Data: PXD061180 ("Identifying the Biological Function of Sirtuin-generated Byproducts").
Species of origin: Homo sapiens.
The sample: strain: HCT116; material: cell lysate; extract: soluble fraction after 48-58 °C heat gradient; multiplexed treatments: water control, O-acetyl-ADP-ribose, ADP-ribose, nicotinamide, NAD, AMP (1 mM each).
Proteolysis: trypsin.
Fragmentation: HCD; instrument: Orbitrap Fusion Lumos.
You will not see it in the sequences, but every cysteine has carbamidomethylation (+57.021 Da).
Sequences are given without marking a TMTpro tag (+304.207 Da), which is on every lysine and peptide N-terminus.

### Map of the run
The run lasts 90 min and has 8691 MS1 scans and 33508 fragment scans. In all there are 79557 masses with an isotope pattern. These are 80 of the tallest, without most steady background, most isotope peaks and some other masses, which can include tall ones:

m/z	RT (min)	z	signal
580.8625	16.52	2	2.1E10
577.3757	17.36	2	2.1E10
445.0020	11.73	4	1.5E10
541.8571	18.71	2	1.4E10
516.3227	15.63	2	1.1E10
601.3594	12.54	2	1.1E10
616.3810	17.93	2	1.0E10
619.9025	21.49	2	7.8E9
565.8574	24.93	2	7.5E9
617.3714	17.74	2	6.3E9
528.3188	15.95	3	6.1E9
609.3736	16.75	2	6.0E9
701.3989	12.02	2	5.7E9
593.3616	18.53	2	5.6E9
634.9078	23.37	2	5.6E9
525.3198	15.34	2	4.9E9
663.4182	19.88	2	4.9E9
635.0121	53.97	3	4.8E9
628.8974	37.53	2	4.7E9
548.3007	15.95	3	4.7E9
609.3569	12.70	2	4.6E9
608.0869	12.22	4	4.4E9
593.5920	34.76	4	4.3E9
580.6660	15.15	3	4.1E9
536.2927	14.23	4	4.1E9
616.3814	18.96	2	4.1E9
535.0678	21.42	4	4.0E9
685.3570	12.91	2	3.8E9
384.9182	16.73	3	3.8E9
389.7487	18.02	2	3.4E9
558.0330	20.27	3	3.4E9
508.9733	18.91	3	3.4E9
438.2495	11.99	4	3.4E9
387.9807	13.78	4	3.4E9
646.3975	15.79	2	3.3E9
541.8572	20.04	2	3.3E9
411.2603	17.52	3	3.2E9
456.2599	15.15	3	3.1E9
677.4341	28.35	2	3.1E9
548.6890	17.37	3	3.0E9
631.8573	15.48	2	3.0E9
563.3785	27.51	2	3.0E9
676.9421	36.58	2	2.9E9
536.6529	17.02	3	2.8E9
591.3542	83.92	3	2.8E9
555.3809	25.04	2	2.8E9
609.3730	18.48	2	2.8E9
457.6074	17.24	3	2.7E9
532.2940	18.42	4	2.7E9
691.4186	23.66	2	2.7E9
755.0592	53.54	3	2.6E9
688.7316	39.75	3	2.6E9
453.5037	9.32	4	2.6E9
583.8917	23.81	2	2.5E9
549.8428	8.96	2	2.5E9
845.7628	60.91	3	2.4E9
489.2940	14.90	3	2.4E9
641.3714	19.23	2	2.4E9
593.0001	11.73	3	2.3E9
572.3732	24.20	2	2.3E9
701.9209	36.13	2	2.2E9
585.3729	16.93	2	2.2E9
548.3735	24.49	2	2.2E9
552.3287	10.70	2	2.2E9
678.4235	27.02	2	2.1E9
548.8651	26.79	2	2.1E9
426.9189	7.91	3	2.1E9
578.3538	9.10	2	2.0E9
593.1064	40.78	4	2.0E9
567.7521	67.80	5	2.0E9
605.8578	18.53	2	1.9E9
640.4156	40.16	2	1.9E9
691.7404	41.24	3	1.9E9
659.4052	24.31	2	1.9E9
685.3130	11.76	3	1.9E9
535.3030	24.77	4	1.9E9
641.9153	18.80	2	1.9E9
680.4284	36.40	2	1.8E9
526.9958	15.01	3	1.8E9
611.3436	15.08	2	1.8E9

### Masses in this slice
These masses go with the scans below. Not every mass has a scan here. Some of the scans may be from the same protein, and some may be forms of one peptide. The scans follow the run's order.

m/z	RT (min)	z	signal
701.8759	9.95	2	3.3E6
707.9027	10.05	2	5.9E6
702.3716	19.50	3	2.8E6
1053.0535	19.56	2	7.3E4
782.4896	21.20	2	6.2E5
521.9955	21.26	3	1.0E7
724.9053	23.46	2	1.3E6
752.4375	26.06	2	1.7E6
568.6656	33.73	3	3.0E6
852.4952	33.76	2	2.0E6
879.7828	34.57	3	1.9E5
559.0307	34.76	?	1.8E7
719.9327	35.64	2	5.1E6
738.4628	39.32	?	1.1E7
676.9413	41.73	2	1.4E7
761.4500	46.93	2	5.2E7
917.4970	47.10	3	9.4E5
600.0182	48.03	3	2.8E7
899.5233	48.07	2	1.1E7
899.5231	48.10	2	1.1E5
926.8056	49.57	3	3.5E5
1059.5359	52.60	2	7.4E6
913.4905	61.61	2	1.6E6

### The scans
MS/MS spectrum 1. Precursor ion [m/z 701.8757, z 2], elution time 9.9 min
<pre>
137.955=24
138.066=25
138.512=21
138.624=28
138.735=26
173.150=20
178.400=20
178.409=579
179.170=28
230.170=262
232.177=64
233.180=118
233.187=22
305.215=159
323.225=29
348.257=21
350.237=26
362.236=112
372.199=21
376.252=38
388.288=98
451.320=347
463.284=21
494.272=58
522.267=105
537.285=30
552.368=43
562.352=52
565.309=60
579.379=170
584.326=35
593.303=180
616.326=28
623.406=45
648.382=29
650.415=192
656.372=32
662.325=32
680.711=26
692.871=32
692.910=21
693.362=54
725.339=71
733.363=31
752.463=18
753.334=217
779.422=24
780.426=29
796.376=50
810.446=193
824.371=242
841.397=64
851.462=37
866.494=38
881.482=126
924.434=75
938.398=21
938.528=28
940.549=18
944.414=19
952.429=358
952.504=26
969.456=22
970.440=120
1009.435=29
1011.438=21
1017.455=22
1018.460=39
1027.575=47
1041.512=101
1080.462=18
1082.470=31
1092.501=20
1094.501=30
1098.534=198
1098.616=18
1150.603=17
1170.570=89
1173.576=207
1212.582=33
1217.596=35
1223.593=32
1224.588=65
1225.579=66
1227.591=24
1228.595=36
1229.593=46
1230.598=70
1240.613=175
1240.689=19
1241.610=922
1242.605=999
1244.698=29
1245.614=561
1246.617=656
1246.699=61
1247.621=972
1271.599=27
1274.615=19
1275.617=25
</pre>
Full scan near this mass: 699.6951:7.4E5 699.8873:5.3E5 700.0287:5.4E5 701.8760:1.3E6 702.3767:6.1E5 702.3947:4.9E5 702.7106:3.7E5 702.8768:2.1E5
Candidate peptides:
  GCACAQK (0.99)
Protein: HAUS augmin-like complex subunit 7 (HAUS7, Q99871)
What each peak is: y1 at 451.320 | y2 at 579.379 | y3 at 650.415 | y4 at 810.446 | y5 at 881.482 | y6 at 1041.512 | b1 at 362.236 | b2 at 522.267 | b3 at 593.303 | b4 at 753.334 | b5 at 824.371 | b6 at 952.429 | y2-NH3 at 562.352 | a2 at 494.272 | a3 at 565.309 | a4 at 725.339 | a5 at 796.376 | a6 at 924.434 | prec-H2O++ at 692.871 | prec-NH3++ at 693.362 | tag ion at 305.215

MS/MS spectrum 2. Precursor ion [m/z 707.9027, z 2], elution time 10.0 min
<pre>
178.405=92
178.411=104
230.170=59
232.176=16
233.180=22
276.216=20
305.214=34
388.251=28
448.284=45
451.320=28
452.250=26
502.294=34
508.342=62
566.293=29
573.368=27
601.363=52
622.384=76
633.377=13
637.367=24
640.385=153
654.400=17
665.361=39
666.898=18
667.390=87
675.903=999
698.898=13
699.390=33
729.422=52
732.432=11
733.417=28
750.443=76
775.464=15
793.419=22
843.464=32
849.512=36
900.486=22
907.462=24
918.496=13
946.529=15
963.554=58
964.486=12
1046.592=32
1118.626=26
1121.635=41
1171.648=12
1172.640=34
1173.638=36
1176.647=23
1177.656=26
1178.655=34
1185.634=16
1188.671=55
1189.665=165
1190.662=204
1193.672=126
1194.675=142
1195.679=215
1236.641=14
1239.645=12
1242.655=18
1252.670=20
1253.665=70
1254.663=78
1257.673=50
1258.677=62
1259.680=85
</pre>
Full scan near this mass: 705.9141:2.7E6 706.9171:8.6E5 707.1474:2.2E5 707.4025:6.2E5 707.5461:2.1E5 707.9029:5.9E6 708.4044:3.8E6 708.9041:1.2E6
Candidate peptides:
  M[Oxidation]NVQNGK (0.90)
Protein: Amyloid-beta precursor protein (APP, P05067)
What each peak is: y1 at 451.320 | y2 at 508.342 | y3 at 622.384 | y4 at 750.443 | y5 at 849.512 | y6 at 963.554 | b1 at 452.250 | b2 at 566.293 | b3 at 665.361 | b4 at 793.419 | b5 at 907.462 | b6 at 964.486 | y4-H2O at 732.432 | y4-NH3 at 733.417 | y6-NH3 at 946.529 | b2-CH4SO at 502.294 | b3-CH4SO at 601.363 | b4-CH4SO at 729.422 | b5-CH4SO at 843.464 | b6-CH4SO at 900.486 | a3 at 637.367 | prec-CH4SO++ at 675.903 | prec-H2O++ at 698.898 | prec-NH3++ at 699.390 | tag ion at 305.214

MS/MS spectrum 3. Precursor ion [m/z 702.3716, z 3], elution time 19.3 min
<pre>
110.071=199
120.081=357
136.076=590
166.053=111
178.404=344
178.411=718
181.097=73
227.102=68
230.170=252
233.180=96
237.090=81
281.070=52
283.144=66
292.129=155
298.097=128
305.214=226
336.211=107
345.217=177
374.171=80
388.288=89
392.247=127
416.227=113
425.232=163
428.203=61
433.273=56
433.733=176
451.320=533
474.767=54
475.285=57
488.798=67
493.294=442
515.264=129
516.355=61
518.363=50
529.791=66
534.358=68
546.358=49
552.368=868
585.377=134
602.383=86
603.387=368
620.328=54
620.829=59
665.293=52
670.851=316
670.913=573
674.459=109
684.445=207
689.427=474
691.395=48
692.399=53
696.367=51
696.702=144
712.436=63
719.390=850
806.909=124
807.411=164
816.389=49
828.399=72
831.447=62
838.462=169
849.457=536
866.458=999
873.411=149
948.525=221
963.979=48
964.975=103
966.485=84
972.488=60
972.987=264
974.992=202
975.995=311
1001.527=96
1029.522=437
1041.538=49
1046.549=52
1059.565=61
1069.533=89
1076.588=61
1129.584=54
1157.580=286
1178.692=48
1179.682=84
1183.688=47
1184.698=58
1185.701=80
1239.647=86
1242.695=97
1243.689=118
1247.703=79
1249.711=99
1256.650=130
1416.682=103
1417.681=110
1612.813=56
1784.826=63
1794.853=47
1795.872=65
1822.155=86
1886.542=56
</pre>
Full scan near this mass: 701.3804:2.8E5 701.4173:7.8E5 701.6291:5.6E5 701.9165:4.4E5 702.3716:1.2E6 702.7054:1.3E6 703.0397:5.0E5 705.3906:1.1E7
Candidate peptides:
  STPEFYQVCHTK (0.99)
Protein: Actin-related protein 3 (ACTR3, P61158)
What each peak is: y1 at 451.320 | y2 at 552.368 | y3 at 689.427 | y3++ at 345.217 | y4 at 849.457 | y4++ at 425.232 | y5 at 948.525 | y5++ at 474.767 | y6 at 1076.588 | y7 at 1239.647 | y7++ at 620.328 | y10 at 1612.813 | y10++ at 806.909 | b1 at 392.247 | b2 at 493.294 | b4 at 719.390 | b5 at 866.458 | b6 at 1029.522 | b7 at 1157.580 | b8 at 1256.650 | b9 at 1416.682 | y2-H2O at 534.358 | y3-H2O++ at 336.211 | y4-H2O at 831.447 | y4-H2O++ at 416.227 | y6-NH3 at 1059.565 | y6-H2O++ at 529.791 | b2-H2O at 475.285 | a4 at 691.395 | a5 at 838.462 | a6 at 1001.527 | a7 at 1129.584 | prec-H2O+++ at 696.367 | prec-NH3+++ at 696.702 | int PE at 227.102 | int YQ at 292.129 | int CH at 298.097 | int PEF at 374.171 | int PEFYQ at 665.293 | immonium H at 110.071 | immonium F at 120.081 | immonium Y at 136.076 | tag ion at 305.214 | y7++ iso1 at 620.829 | y10++ iso1 at 807.411 | b9 iso1 at 1417.681

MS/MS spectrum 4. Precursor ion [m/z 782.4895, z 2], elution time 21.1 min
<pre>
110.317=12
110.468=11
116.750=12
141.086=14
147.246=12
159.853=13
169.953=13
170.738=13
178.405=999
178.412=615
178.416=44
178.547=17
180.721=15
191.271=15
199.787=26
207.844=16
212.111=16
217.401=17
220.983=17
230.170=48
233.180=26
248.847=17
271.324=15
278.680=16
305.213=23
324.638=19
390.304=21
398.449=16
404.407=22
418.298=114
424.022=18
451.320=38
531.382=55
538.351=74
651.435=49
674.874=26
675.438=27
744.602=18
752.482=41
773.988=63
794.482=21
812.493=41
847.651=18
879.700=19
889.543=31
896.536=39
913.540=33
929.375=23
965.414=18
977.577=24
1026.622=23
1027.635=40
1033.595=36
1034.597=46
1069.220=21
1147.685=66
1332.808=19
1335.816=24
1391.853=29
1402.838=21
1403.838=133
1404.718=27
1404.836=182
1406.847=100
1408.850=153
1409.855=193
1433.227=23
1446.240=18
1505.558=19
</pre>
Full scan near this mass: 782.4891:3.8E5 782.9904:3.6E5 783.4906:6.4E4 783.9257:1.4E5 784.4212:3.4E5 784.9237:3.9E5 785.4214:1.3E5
Candidate peptides:
  LIGSHTISK (0.99)
Protein: E3 ubiquitin-protein ligase UBR4 (UBR4, Q5T4S7)
What each peak is: y1 at 451.320 | y2 at 538.351 | y3 at 651.435 | y4 at 752.482 | y5 at 889.543 | y7 at 1033.595 | b1 at 418.298 | b2 at 531.382 | b4 at 675.438 | b5 at 812.493 | b6 at 913.540 | b7 at 1026.622 | b5-H2O at 794.482 | a1 at 390.304 | tag ion at 305.213 | y7 iso1 at 1034.597

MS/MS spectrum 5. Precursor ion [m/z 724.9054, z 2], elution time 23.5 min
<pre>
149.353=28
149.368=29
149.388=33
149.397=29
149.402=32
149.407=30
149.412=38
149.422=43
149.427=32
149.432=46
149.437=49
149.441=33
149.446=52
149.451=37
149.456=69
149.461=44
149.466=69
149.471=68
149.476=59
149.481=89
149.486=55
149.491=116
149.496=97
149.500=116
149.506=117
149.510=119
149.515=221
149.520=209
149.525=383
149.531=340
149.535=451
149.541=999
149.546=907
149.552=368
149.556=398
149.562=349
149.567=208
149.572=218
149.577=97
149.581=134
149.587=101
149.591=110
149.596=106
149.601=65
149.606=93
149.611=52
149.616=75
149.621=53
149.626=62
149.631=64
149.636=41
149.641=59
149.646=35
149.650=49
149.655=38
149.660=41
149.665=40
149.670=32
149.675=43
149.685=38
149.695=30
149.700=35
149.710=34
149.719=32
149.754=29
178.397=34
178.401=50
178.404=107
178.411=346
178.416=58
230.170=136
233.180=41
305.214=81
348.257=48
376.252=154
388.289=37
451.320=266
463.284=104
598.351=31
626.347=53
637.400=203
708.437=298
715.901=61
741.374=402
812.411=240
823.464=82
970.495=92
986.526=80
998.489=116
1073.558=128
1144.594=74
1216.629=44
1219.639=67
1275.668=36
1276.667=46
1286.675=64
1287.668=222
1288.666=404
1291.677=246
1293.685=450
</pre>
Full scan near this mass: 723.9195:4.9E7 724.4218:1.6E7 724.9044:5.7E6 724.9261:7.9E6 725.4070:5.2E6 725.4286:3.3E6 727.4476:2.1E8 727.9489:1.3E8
Candidate peptides:
  ASYDAWK (0.99)
Protein: E3 ubiquitin-protein ligase UBR4 (UBR4, Q5T4S7)
What each peak is: y1 at 451.320 | y2 at 637.400 | y3 at 708.437 | y4 at 823.464 | y5 at 986.526 | y6 at 1073.558 | b1 at 376.252 | b2 at 463.284 | b3 at 626.347 | b4 at 741.374 | b5 at 812.411 | b6 at 998.489 | a1 at 348.257 | a3 at 598.351 | a6 at 970.495 | prec-H2O++ at 715.901 | tag ion at 305.214

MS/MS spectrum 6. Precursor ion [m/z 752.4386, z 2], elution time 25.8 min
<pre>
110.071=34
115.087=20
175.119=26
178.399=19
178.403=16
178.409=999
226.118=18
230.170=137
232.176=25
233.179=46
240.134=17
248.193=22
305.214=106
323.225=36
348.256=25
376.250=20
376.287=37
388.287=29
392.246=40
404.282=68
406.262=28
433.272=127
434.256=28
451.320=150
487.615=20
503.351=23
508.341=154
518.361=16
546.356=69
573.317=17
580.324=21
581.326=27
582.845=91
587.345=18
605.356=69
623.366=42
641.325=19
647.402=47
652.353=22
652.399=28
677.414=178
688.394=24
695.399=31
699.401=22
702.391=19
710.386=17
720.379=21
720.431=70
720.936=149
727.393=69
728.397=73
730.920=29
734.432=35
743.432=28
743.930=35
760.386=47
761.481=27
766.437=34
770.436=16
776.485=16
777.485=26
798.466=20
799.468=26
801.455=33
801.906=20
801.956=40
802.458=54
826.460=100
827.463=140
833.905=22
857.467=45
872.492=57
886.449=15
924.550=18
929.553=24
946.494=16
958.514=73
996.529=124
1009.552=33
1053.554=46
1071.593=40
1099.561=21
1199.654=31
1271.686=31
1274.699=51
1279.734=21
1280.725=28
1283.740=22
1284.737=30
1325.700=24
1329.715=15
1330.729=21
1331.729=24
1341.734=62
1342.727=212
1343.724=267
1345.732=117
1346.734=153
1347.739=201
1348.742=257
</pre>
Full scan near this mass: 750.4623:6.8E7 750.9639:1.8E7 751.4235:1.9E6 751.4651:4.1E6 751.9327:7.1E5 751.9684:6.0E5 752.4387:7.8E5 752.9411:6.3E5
Candidate peptides:
  QITSFDGK (0.99)
Protein: DCC-interacting protein 13-alpha (APPL1, Q9UKG1)
What each peak is: y1 at 451.320 | y2 at 508.341 | y3 at 623.366 | y4 at 770.436 | y5 at 857.467 | y6 at 958.514 | y7 at 1071.593 | b1 at 433.272 | b2 at 546.356 | b3 at 647.402 | b4 at 734.432 | b6 at 996.529 | b7 at 1053.554 | y3-H2O at 605.356 | a2 at 518.361 | prec-H2O++ at 743.432 | tag ion at 305.214 | prec-H2O++ iso1 at 743.930

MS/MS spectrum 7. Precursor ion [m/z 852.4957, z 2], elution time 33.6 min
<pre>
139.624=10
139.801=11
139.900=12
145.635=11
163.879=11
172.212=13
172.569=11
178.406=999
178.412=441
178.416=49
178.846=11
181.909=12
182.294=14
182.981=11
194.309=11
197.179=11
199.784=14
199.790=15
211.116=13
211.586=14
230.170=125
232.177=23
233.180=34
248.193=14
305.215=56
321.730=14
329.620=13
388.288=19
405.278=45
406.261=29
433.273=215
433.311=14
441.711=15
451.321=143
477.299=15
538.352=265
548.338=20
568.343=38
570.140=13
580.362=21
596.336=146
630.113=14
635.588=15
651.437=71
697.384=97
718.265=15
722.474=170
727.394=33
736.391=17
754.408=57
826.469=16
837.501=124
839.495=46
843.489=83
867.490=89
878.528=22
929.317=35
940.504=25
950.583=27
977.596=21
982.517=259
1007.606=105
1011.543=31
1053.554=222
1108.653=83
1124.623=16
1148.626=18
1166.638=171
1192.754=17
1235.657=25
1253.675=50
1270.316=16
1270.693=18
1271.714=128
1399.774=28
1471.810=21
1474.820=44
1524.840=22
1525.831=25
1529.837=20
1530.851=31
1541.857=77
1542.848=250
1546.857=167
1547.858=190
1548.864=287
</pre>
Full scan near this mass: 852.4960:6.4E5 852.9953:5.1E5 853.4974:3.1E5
Candidate peptides:
  QYTGIN[Deamidated]AISK (0.99)
Protein: Actin-related protein 3 (ACTR3, P61158)
What each peak is: y1 at 451.321 | y2 at 538.352 | y3 at 651.437 | y4 at 722.474 | y5 at 837.501 | y6 at 950.583 | y7 at 1007.606 | y8 at 1108.653 | y9 at 1271.714 | b1 at 433.273 | b2 at 596.336 | b3 at 697.384 | b4 at 754.408 | b5 at 867.490 | b6 at 982.517 | b7 at 1053.554 | b8 at 1166.638 | b9 at 1253.675 | y1-H2O at 433.311 | b4-H2O at 736.391 | b8-H2O at 1148.626 | b9-H2O at 1235.657 | a1 at 405.278 | a2 at 568.343 | a5 at 839.495 | prec-H2O++ at 843.489 | tag ion at 305.215

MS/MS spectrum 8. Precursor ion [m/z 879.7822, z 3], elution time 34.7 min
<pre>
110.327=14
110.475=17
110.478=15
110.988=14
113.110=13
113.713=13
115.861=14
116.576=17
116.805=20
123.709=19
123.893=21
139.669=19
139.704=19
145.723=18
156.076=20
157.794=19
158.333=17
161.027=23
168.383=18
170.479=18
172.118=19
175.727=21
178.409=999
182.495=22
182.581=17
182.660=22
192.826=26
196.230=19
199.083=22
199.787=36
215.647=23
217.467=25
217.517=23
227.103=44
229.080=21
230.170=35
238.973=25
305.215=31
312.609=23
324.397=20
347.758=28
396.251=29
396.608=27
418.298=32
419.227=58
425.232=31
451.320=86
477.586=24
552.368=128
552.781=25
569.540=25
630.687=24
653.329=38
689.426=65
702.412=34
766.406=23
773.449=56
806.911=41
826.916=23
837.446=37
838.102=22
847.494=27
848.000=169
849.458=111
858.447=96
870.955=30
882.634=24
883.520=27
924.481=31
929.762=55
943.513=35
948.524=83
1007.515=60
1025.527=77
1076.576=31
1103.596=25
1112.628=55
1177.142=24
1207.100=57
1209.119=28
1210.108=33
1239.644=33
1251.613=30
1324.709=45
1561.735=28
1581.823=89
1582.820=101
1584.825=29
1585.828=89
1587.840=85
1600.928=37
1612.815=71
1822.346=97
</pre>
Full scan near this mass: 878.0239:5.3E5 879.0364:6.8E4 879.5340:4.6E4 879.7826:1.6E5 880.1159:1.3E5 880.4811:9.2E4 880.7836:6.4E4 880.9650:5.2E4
Against scan 3, the neutral mass is about 532.23 Da heavier. The peaks in common include scan 3's y3, y4, y4++, y5, y6, y7, y10 and y10++. Shifted by that mass: scan 3's b1 to 924.481 (b7 here), b2 to 1025.527 (b8 here), b4 to 1251.613 (b10 here), b6 to 1561.735 (b12 here).
Candidate peptides:
  GGSM[Oxidation]LASTPEFYQVCHTK (0.99)
Protein: Actin-related protein 3 (ACTR3, P61158)
What each peak is: y1 at 451.320 | y2 at 552.368 | y3 at 689.426 | y4 at 849.458 | y4++ at 425.232 | y5 at 948.524 | y6 at 1076.576 | y7 at 1239.644 | y10 at 1612.815 | y10++ at 806.911 | b4 at 653.329 | b5 at 766.406 | b6 at 837.446 | b7 at 924.481 | b8 at 1025.527 | b10 at 1251.613 | b12 at 1561.735 | b5-CH4SO at 702.412 | b6-CH4SO at 773.449 | b8-H2O at 1007.515 | prec-CH4SO+++ at 858.447 | tag ion at 305.215

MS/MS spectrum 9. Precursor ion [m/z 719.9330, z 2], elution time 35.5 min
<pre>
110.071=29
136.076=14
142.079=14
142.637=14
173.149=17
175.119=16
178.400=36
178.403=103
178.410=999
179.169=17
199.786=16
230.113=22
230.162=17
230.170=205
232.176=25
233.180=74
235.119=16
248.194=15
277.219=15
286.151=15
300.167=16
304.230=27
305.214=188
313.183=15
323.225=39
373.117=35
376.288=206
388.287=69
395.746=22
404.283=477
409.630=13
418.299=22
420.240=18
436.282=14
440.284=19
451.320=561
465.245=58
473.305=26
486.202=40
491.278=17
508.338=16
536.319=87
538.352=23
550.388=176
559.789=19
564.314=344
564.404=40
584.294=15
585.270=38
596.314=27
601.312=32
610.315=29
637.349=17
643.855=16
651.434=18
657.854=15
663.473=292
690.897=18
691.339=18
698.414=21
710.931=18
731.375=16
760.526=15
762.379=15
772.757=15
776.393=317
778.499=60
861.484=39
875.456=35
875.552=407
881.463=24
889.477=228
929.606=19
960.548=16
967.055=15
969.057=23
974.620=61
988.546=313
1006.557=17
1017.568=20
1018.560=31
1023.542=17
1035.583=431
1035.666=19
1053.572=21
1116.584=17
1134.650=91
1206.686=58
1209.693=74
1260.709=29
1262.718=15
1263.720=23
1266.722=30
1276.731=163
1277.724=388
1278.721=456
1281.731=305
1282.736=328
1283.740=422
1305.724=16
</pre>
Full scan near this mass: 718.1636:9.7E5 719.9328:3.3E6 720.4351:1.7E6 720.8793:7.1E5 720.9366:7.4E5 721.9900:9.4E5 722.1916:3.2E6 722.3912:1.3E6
Candidate peptides:
  VCPDLVK (0.99)
Protein: Actin-related protein 3 (ACTR3, P61158)
What each peak is: y1 at 451.320 | y2 at 550.388 | y3 at 663.473 | y4 at 778.499 | y5 at 875.552 | y6 at 1035.583 | b1 at 404.283 | b2 at 564.314 | b4 at 776.393 | b5 at 889.477 | b6 at 988.546 | y6-H2O at 1017.568 | y6-NH3 at 1018.560 | a1 at 376.288 | a2 at 536.319 | a5 at 861.484 | a6 at 960.548 | prec-H2O++ at 710.931 | int CPD at 373.117 | int CPDL at 486.202 | tag ion at 305.214

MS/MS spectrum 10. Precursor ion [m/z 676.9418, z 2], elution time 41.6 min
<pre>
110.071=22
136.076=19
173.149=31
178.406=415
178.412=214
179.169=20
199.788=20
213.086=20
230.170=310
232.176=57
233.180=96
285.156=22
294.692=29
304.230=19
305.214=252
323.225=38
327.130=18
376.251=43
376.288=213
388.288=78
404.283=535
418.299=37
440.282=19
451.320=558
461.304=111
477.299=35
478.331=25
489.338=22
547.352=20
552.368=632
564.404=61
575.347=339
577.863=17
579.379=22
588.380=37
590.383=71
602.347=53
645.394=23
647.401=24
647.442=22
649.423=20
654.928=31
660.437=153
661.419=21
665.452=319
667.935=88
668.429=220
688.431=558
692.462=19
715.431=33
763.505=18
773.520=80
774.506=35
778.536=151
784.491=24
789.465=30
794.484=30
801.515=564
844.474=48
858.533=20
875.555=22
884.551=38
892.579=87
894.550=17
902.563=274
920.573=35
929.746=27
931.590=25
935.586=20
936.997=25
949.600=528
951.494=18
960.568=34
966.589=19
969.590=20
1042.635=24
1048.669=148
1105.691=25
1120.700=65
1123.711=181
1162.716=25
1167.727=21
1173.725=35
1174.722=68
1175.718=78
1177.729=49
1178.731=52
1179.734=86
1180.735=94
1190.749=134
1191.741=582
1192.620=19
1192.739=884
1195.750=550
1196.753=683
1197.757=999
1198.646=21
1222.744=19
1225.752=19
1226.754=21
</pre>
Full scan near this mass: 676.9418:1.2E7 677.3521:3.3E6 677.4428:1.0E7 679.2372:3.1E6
Candidate peptides:
  VGNLITK (0.99)
Protein: E3 ubiquitin-protein ligase UBR4 (UBR4, Q5T4S7)
What each peak is: y1 at 451.320 | y2 at 552.368 | y3 at 665.452 | y4 at 778.536 | y5 at 892.579 | y6 at 949.600 | b1 at 404.283 | b2 at 461.304 | b3 at 575.347 | b4 at 688.431 | b5 at 801.515 | b6 at 902.563 | y3-H2O at 647.442 | y5-NH3 at 875.555 | y6-H2O at 931.590 | b5-NH3 at 784.491 | b6-H2O at 884.551 | a1 at 376.288 | a3 at 547.352 | a4 at 660.437 | a5 at 773.520 | prec-H2O++ at 667.935 | prec-NH3++ at 668.429 | int GNL at 285.156 | tag ion at 305.214

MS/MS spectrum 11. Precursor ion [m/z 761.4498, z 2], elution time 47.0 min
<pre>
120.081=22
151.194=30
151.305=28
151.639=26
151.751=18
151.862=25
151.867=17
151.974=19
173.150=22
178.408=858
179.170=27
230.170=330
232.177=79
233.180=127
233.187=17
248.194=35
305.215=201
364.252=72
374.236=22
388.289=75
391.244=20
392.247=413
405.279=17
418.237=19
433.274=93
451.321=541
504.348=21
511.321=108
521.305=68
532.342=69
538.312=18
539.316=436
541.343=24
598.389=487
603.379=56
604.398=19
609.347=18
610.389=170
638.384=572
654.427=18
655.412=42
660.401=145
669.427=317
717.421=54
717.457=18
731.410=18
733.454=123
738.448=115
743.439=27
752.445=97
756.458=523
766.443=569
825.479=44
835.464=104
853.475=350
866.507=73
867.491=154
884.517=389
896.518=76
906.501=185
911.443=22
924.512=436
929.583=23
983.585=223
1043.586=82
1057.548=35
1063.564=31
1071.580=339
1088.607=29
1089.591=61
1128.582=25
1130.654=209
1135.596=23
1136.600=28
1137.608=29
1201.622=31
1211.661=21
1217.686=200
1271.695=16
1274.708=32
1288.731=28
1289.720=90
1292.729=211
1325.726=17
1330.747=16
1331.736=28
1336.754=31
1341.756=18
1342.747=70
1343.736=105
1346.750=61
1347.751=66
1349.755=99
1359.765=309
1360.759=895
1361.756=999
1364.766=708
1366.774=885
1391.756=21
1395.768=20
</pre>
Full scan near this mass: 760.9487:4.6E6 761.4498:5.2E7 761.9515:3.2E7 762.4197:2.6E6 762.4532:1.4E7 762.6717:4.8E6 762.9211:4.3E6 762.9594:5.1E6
Candidate peptides:
  SFVQSAFK (0.99)
Protein: Phosphopentomutase (PGM2, Q96G03)
What each peak is: y1 at 451.321 | y2 at 598.389 | y3 at 669.427 | y4 at 756.458 | y5 at 884.517 | y6 at 983.585 | y7 at 1130.654 | b1 at 392.247 | b2 at 539.316 | b3 at 638.384 | b4 at 766.443 | b5 at 853.475 | b6 at 924.512 | b7 at 1071.580 | y4-H2O at 738.448 | y5-H2O at 866.507 | y5-NH3 at 867.491 | b2-H2O at 521.305 | b5-H2O at 835.464 | b6-H2O at 906.501 | a1 at 364.252 | a2 at 511.321 | a3 at 610.389 | a5 at 825.479 | a6 at 896.518 | a7 at 1043.586 | prec-H2O++ at 752.445 | immonium F at 120.081 | tag ion at 305.215

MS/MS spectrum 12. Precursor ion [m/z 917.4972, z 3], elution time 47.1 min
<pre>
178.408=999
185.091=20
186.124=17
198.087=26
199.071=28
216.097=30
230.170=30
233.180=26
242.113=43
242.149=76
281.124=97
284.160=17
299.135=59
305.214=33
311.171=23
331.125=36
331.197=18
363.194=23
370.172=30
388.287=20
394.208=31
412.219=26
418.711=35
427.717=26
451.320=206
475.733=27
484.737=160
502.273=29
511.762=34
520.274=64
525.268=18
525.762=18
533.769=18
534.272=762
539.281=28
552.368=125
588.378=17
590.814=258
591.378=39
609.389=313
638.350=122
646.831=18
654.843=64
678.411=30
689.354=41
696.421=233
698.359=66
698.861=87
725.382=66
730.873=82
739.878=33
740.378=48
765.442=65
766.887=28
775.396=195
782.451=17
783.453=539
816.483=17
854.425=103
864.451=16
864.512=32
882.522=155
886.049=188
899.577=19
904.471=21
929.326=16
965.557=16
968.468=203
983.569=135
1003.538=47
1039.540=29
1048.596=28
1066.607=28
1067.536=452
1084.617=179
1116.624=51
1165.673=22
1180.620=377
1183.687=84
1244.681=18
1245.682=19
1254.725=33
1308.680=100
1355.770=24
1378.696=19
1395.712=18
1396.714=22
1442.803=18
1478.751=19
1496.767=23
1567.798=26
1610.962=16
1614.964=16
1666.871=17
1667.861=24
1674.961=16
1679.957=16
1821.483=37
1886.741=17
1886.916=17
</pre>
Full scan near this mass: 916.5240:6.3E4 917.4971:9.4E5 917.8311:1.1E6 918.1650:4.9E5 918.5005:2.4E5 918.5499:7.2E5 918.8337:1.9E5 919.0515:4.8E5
Candidate peptides:
  SM[Oxidation]VSENVIQSTAVTTVSSGTK (0.99)
Protein: Aminoacyl tRNA synthase complex-interacting multifunctional protein 1 (AIMP1, Q12904)
What each peak is: y1 at 451.320 | y2 at 552.368 | y3 at 609.389 | y4 at 696.421 | y5 at 783.453 | y6 at 882.522 | y7 at 983.569 | y8 at 1084.617 | y9 at 1183.687 | y10 at 1254.725 | y11 at 1355.770 | y12 at 1442.803 | b2 at 539.281 | b3 at 638.350 | b4 at 725.382 | b5 at 854.425 | b6 at 968.468 | b7 at 1067.536 | b8 at 1180.620 | b9 at 1308.680 | b10 at 1395.712 | b11 at 1496.767 | b12 at 1567.798 | b13 at 1666.871 | y3-H2O at 591.378 | y4-H2O at 678.411 | y5-H2O at 765.442 | y6-H2O at 864.512 | y7-H2O at 965.557 | y8-H2O at 1066.607 | y9-H2O at 1165.673 | b6-CH4SO at 904.471 | b7-CH4SO at 1003.538 | b8-CH4SO at 1116.624 | b9-CH4SO at 1244.681 | b10-NH3 at 1378.696 | b11-H2O at 1478.751 | a7 at 1039.540 | int QS-H2O at 198.087 | int QS at 216.097 | int IQ at 242.149 | int SEN at 331.125 | tag ion at 305.214 | b9-CH4SO iso1 at 1245.682 | b10 iso1 at 1396.714 | b13 iso1 at 1667.861

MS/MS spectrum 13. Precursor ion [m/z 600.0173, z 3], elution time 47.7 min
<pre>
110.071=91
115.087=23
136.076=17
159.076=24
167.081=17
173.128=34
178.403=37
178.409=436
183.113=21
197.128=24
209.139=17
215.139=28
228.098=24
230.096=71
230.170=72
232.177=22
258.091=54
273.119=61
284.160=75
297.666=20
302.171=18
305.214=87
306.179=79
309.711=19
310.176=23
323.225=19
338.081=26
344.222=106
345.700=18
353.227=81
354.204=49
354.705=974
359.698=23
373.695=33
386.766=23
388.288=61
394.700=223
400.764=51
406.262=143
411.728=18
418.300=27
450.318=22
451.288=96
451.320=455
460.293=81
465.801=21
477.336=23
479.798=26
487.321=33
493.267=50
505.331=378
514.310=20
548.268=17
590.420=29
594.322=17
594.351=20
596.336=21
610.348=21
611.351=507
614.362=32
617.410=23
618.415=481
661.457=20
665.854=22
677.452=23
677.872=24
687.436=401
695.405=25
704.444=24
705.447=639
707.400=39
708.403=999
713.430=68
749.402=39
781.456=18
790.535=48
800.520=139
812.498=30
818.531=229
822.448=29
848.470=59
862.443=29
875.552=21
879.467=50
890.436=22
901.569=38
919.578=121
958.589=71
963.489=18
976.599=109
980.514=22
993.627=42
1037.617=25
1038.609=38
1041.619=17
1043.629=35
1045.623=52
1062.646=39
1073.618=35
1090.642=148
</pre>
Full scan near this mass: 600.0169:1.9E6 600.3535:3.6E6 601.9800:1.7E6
Candidate peptides:
  TVLSLTGNPCK (0.99)
Protein: E3 ubiquitin-protein ligase UBR4 (UBR4, Q5T4S7)
What each peak is: y1 at 451.320 | y2 at 611.351 | y2++ at 306.179 | y3 at 708.403 | y3++ at 354.705 | y4 at 822.448 | y4++ at 411.728 | y5 at 879.467 | y6 at 980.514 | b1 at 406.262 | b2 at 505.331 | b3 at 618.415 | b4 at 705.447 | b5 at 818.531 | b6 at 919.578 | b7 at 976.599 | b8 at 1090.642 | y2-NH3 at 594.322 | y2-NH3++ at 297.666 | y5-NH3 at 862.443 | y6-NH3 at 963.489 | b2-H2O at 487.321 | b4-H2O at 687.436 | b5-H2O at 800.520 | b6-H2O at 901.569 | b7-H2O at 958.589 | b8-NH3 at 1073.618 | a2 at 477.336 | a3 at 590.420 | a4 at 677.452 | a5 at 790.535 | a8 at 1062.646 | int TG at 159.076 | int LT-H2O at 197.128 | int LT at 215.139 | int PC-CO at 230.096 | int PC at 258.091 | int TGN at 273.119 | int SLT-H2O at 284.160 | int SLT at 302.171 | tag ion at 305.214

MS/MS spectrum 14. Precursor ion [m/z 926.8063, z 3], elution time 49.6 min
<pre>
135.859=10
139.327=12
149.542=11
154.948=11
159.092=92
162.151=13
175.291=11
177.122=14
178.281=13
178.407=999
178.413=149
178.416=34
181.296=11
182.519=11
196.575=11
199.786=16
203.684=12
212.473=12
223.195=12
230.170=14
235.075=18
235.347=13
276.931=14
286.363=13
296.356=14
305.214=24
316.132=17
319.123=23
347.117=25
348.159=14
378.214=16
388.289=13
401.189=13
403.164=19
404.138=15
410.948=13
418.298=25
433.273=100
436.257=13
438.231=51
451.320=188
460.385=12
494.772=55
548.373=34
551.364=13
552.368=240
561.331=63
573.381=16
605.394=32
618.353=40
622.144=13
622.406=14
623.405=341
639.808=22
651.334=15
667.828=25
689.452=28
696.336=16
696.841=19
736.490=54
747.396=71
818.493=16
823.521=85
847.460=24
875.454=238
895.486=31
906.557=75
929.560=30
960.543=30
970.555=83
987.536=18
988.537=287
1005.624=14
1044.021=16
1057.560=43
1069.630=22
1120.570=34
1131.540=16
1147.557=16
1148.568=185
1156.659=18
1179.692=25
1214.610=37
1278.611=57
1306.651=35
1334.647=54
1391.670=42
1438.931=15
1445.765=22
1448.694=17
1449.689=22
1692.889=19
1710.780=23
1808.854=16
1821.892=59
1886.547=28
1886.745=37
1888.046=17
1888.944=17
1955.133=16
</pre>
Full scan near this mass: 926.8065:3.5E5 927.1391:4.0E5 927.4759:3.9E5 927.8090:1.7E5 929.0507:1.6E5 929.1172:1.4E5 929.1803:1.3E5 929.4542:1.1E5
Candidate peptides:
  QQGEQICWGGSSSVM[Oxidation]SLATK (0.99)
Protein: HAUS augmin-like complex subunit 7 (HAUS7, Q99871)
What each peak is: y1 at 451.320 | y2 at 552.368 | y3 at 623.405 | y4 at 736.490 | y5 at 823.521 | y6 at 970.555 | y7 at 1069.630 | y8 at 1156.659 | b1 at 433.273 | b2 at 561.331 | b3 at 618.353 | b4 at 747.396 | b5 at 875.454 | b6 at 988.537 | b7 at 1148.568 | b8 at 1334.647 | b9 at 1391.670 | b10 at 1448.694 | b14 at 1808.854 | y3-H2O at 605.394 | y6-CH4SO at 906.557 | y7-CH4SO at 1005.624 | y9-CH4SO at 1179.692 | b7-NH3 at 1131.540 | a5 at 847.460 | a6 at 960.543 | a7 at 1120.570 | a8 at 1306.651 | int M[Oxidation]S at 235.075 | int GSSS at 319.123 | int CW at 347.117 | int M[Oxidation]SL at 348.159 | int CWG at 404.138 | immonium W at 159.092 | tag ion at 305.214 | b10 iso1 at 1449.689

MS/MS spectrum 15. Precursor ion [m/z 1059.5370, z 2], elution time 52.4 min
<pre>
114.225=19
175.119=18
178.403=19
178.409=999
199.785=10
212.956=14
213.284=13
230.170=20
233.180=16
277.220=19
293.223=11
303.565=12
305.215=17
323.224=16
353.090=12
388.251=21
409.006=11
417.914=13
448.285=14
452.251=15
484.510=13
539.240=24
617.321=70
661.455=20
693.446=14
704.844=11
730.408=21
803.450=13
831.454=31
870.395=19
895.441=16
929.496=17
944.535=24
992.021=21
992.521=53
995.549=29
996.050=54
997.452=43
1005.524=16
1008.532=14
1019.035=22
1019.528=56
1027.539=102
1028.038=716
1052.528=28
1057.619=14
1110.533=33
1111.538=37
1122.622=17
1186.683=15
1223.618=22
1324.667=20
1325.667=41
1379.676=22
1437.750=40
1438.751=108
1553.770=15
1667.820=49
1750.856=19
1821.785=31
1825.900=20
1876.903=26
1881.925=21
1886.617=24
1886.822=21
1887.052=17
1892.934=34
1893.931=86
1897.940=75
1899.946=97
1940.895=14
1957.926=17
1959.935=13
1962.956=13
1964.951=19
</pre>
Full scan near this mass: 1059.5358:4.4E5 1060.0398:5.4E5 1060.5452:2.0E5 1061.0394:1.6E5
Candidate peptides:
  M[Oxidation]NDLTIIQTTQGFCR (0.90)
Protein: Phosphopentomutase (PGM2, Q96G03)
What each peak is: y1 at 175.119 | y4 at 539.240 | y8 at 997.452 | y9 at 1110.533 | y10 at 1223.618 | y11 at 1324.667 | y12 at 1437.750 | b1 at 452.251 | b6 at 1008.532 | b3-CH4SO at 617.321 | b4-CH4SO at 730.408 | b5-CH4SO at 831.454 | b6-CH4SO at 944.535 | b7-CH4SO at 1057.619 | prec-CH4SO++ at 1027.539 | tag ion at 305.215 | y9 iso1 at 1111.538

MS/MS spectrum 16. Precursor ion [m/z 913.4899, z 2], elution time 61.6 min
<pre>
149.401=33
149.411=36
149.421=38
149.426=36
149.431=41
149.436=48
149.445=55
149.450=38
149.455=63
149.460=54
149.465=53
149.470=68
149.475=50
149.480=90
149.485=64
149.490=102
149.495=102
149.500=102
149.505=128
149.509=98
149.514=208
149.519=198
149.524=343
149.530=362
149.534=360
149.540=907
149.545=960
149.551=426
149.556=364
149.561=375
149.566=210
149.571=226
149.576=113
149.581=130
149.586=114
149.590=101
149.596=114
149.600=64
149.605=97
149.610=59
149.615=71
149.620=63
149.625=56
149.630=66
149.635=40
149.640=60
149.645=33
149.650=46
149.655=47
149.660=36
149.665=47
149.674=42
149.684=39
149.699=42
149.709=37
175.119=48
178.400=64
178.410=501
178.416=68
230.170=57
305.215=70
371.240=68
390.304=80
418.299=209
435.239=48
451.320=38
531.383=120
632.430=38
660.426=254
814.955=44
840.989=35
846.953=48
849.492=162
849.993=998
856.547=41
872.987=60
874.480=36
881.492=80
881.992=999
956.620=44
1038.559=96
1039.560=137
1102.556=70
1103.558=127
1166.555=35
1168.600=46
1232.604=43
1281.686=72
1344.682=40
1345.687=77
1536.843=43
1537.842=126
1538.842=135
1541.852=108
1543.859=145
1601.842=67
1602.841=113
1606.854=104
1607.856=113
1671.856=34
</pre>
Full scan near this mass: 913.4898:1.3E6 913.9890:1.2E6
Candidate peptides:
  LLEPVVSM[Oxidation]SDM[Oxidation]LR (0.90)
Protein: Vacuolar protein sorting-associated protein 4B (VPS4B, O75351)
What each peak is: y1 at 175.119 | y3 at 435.239 | y10 at 1166.555 | b1 at 418.299 | b2 at 531.383 | b3 at 660.426 | b5 at 856.547 | y3-CH4SO at 371.240 | y10-CH4SO at 1102.556 | y12-CH4SO at 1344.682 | a1 at 390.304 | a3 at 632.430 | prec-CH4SO++ at 881.492 | tag ion at 305.215

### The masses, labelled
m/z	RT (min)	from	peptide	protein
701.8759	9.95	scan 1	GCACAQK	HAUS7
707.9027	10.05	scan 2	M[Oxidation]NVQNGK	APP
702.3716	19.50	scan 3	STPEFYQVCHTK	ACTR3
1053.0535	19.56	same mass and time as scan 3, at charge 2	STPEFYQVCHTK	ACTR3
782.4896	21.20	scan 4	LIGSHTISK	UBR4
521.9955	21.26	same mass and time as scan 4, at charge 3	LIGSHTISK	UBR4
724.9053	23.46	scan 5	ASYDAWK	UBR4
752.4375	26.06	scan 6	QITSFDGK	APPL1
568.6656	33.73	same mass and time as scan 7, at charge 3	QYTGIN[Deamidated]AISK	ACTR3
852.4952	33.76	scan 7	QYTGIN[Deamidated]AISK	ACTR3
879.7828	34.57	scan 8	GGSM[Oxidation]LASTPEFYQVCHTK	ACTR3
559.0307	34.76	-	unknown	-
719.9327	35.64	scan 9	VCPDLVK	ACTR3
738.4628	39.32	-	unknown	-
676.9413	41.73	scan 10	VGNLITK	UBR4
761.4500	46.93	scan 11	SFVQSAFK	PGM2
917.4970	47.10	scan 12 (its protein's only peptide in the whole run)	SM[Oxidation]VSENVIQSTAVTTVSSGTK	AIMP1 (rests on one peptide)
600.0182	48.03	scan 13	TVLSLTGNPCK	UBR4
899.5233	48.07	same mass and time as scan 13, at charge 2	TVLSLTGNPCK	UBR4
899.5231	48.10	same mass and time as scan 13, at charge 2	TVLSLTGNPCK	UBR4
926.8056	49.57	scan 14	QQGEQICWGGSSSVM[Oxidation]SLATK	HAUS7
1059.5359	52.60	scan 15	M[Oxidation]NDLTIIQTTQGFCR	PGM2
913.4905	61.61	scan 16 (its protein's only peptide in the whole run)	LLEPVVSM[Oxidation]SDM[Oxidation]LR	VPS4B (rests on one peptide)

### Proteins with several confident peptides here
- Scans 1 and 14: 2 peptides of HAUS augmin-like complex subunit 7 (HAUS7, Q99871). These scans cover residues 119-125 and 332-351 of its 358 residues.
- Scans 3, 7, 8 and 9: 4 peptides of Actin-related protein 3 (ACTR3, P61158). These scans cover residues 234-240, 255-264 and 380-397 of its 418 residues.
- Scans 4, 5, 10 and 13: 4 peptides of E3 ubiquitin-protein ligase UBR4 (UBR4, Q5T4S7). These scans cover residues 1953-1963, 3565-3573, 4066-4072 and 4209-4215 of its 5183 residues.
- Scans 11 and 15: 2 peptides of Phosphopentomutase (PGM2, Q96G03). These scans cover residues 73-87 and 261-268 of its 612 residues.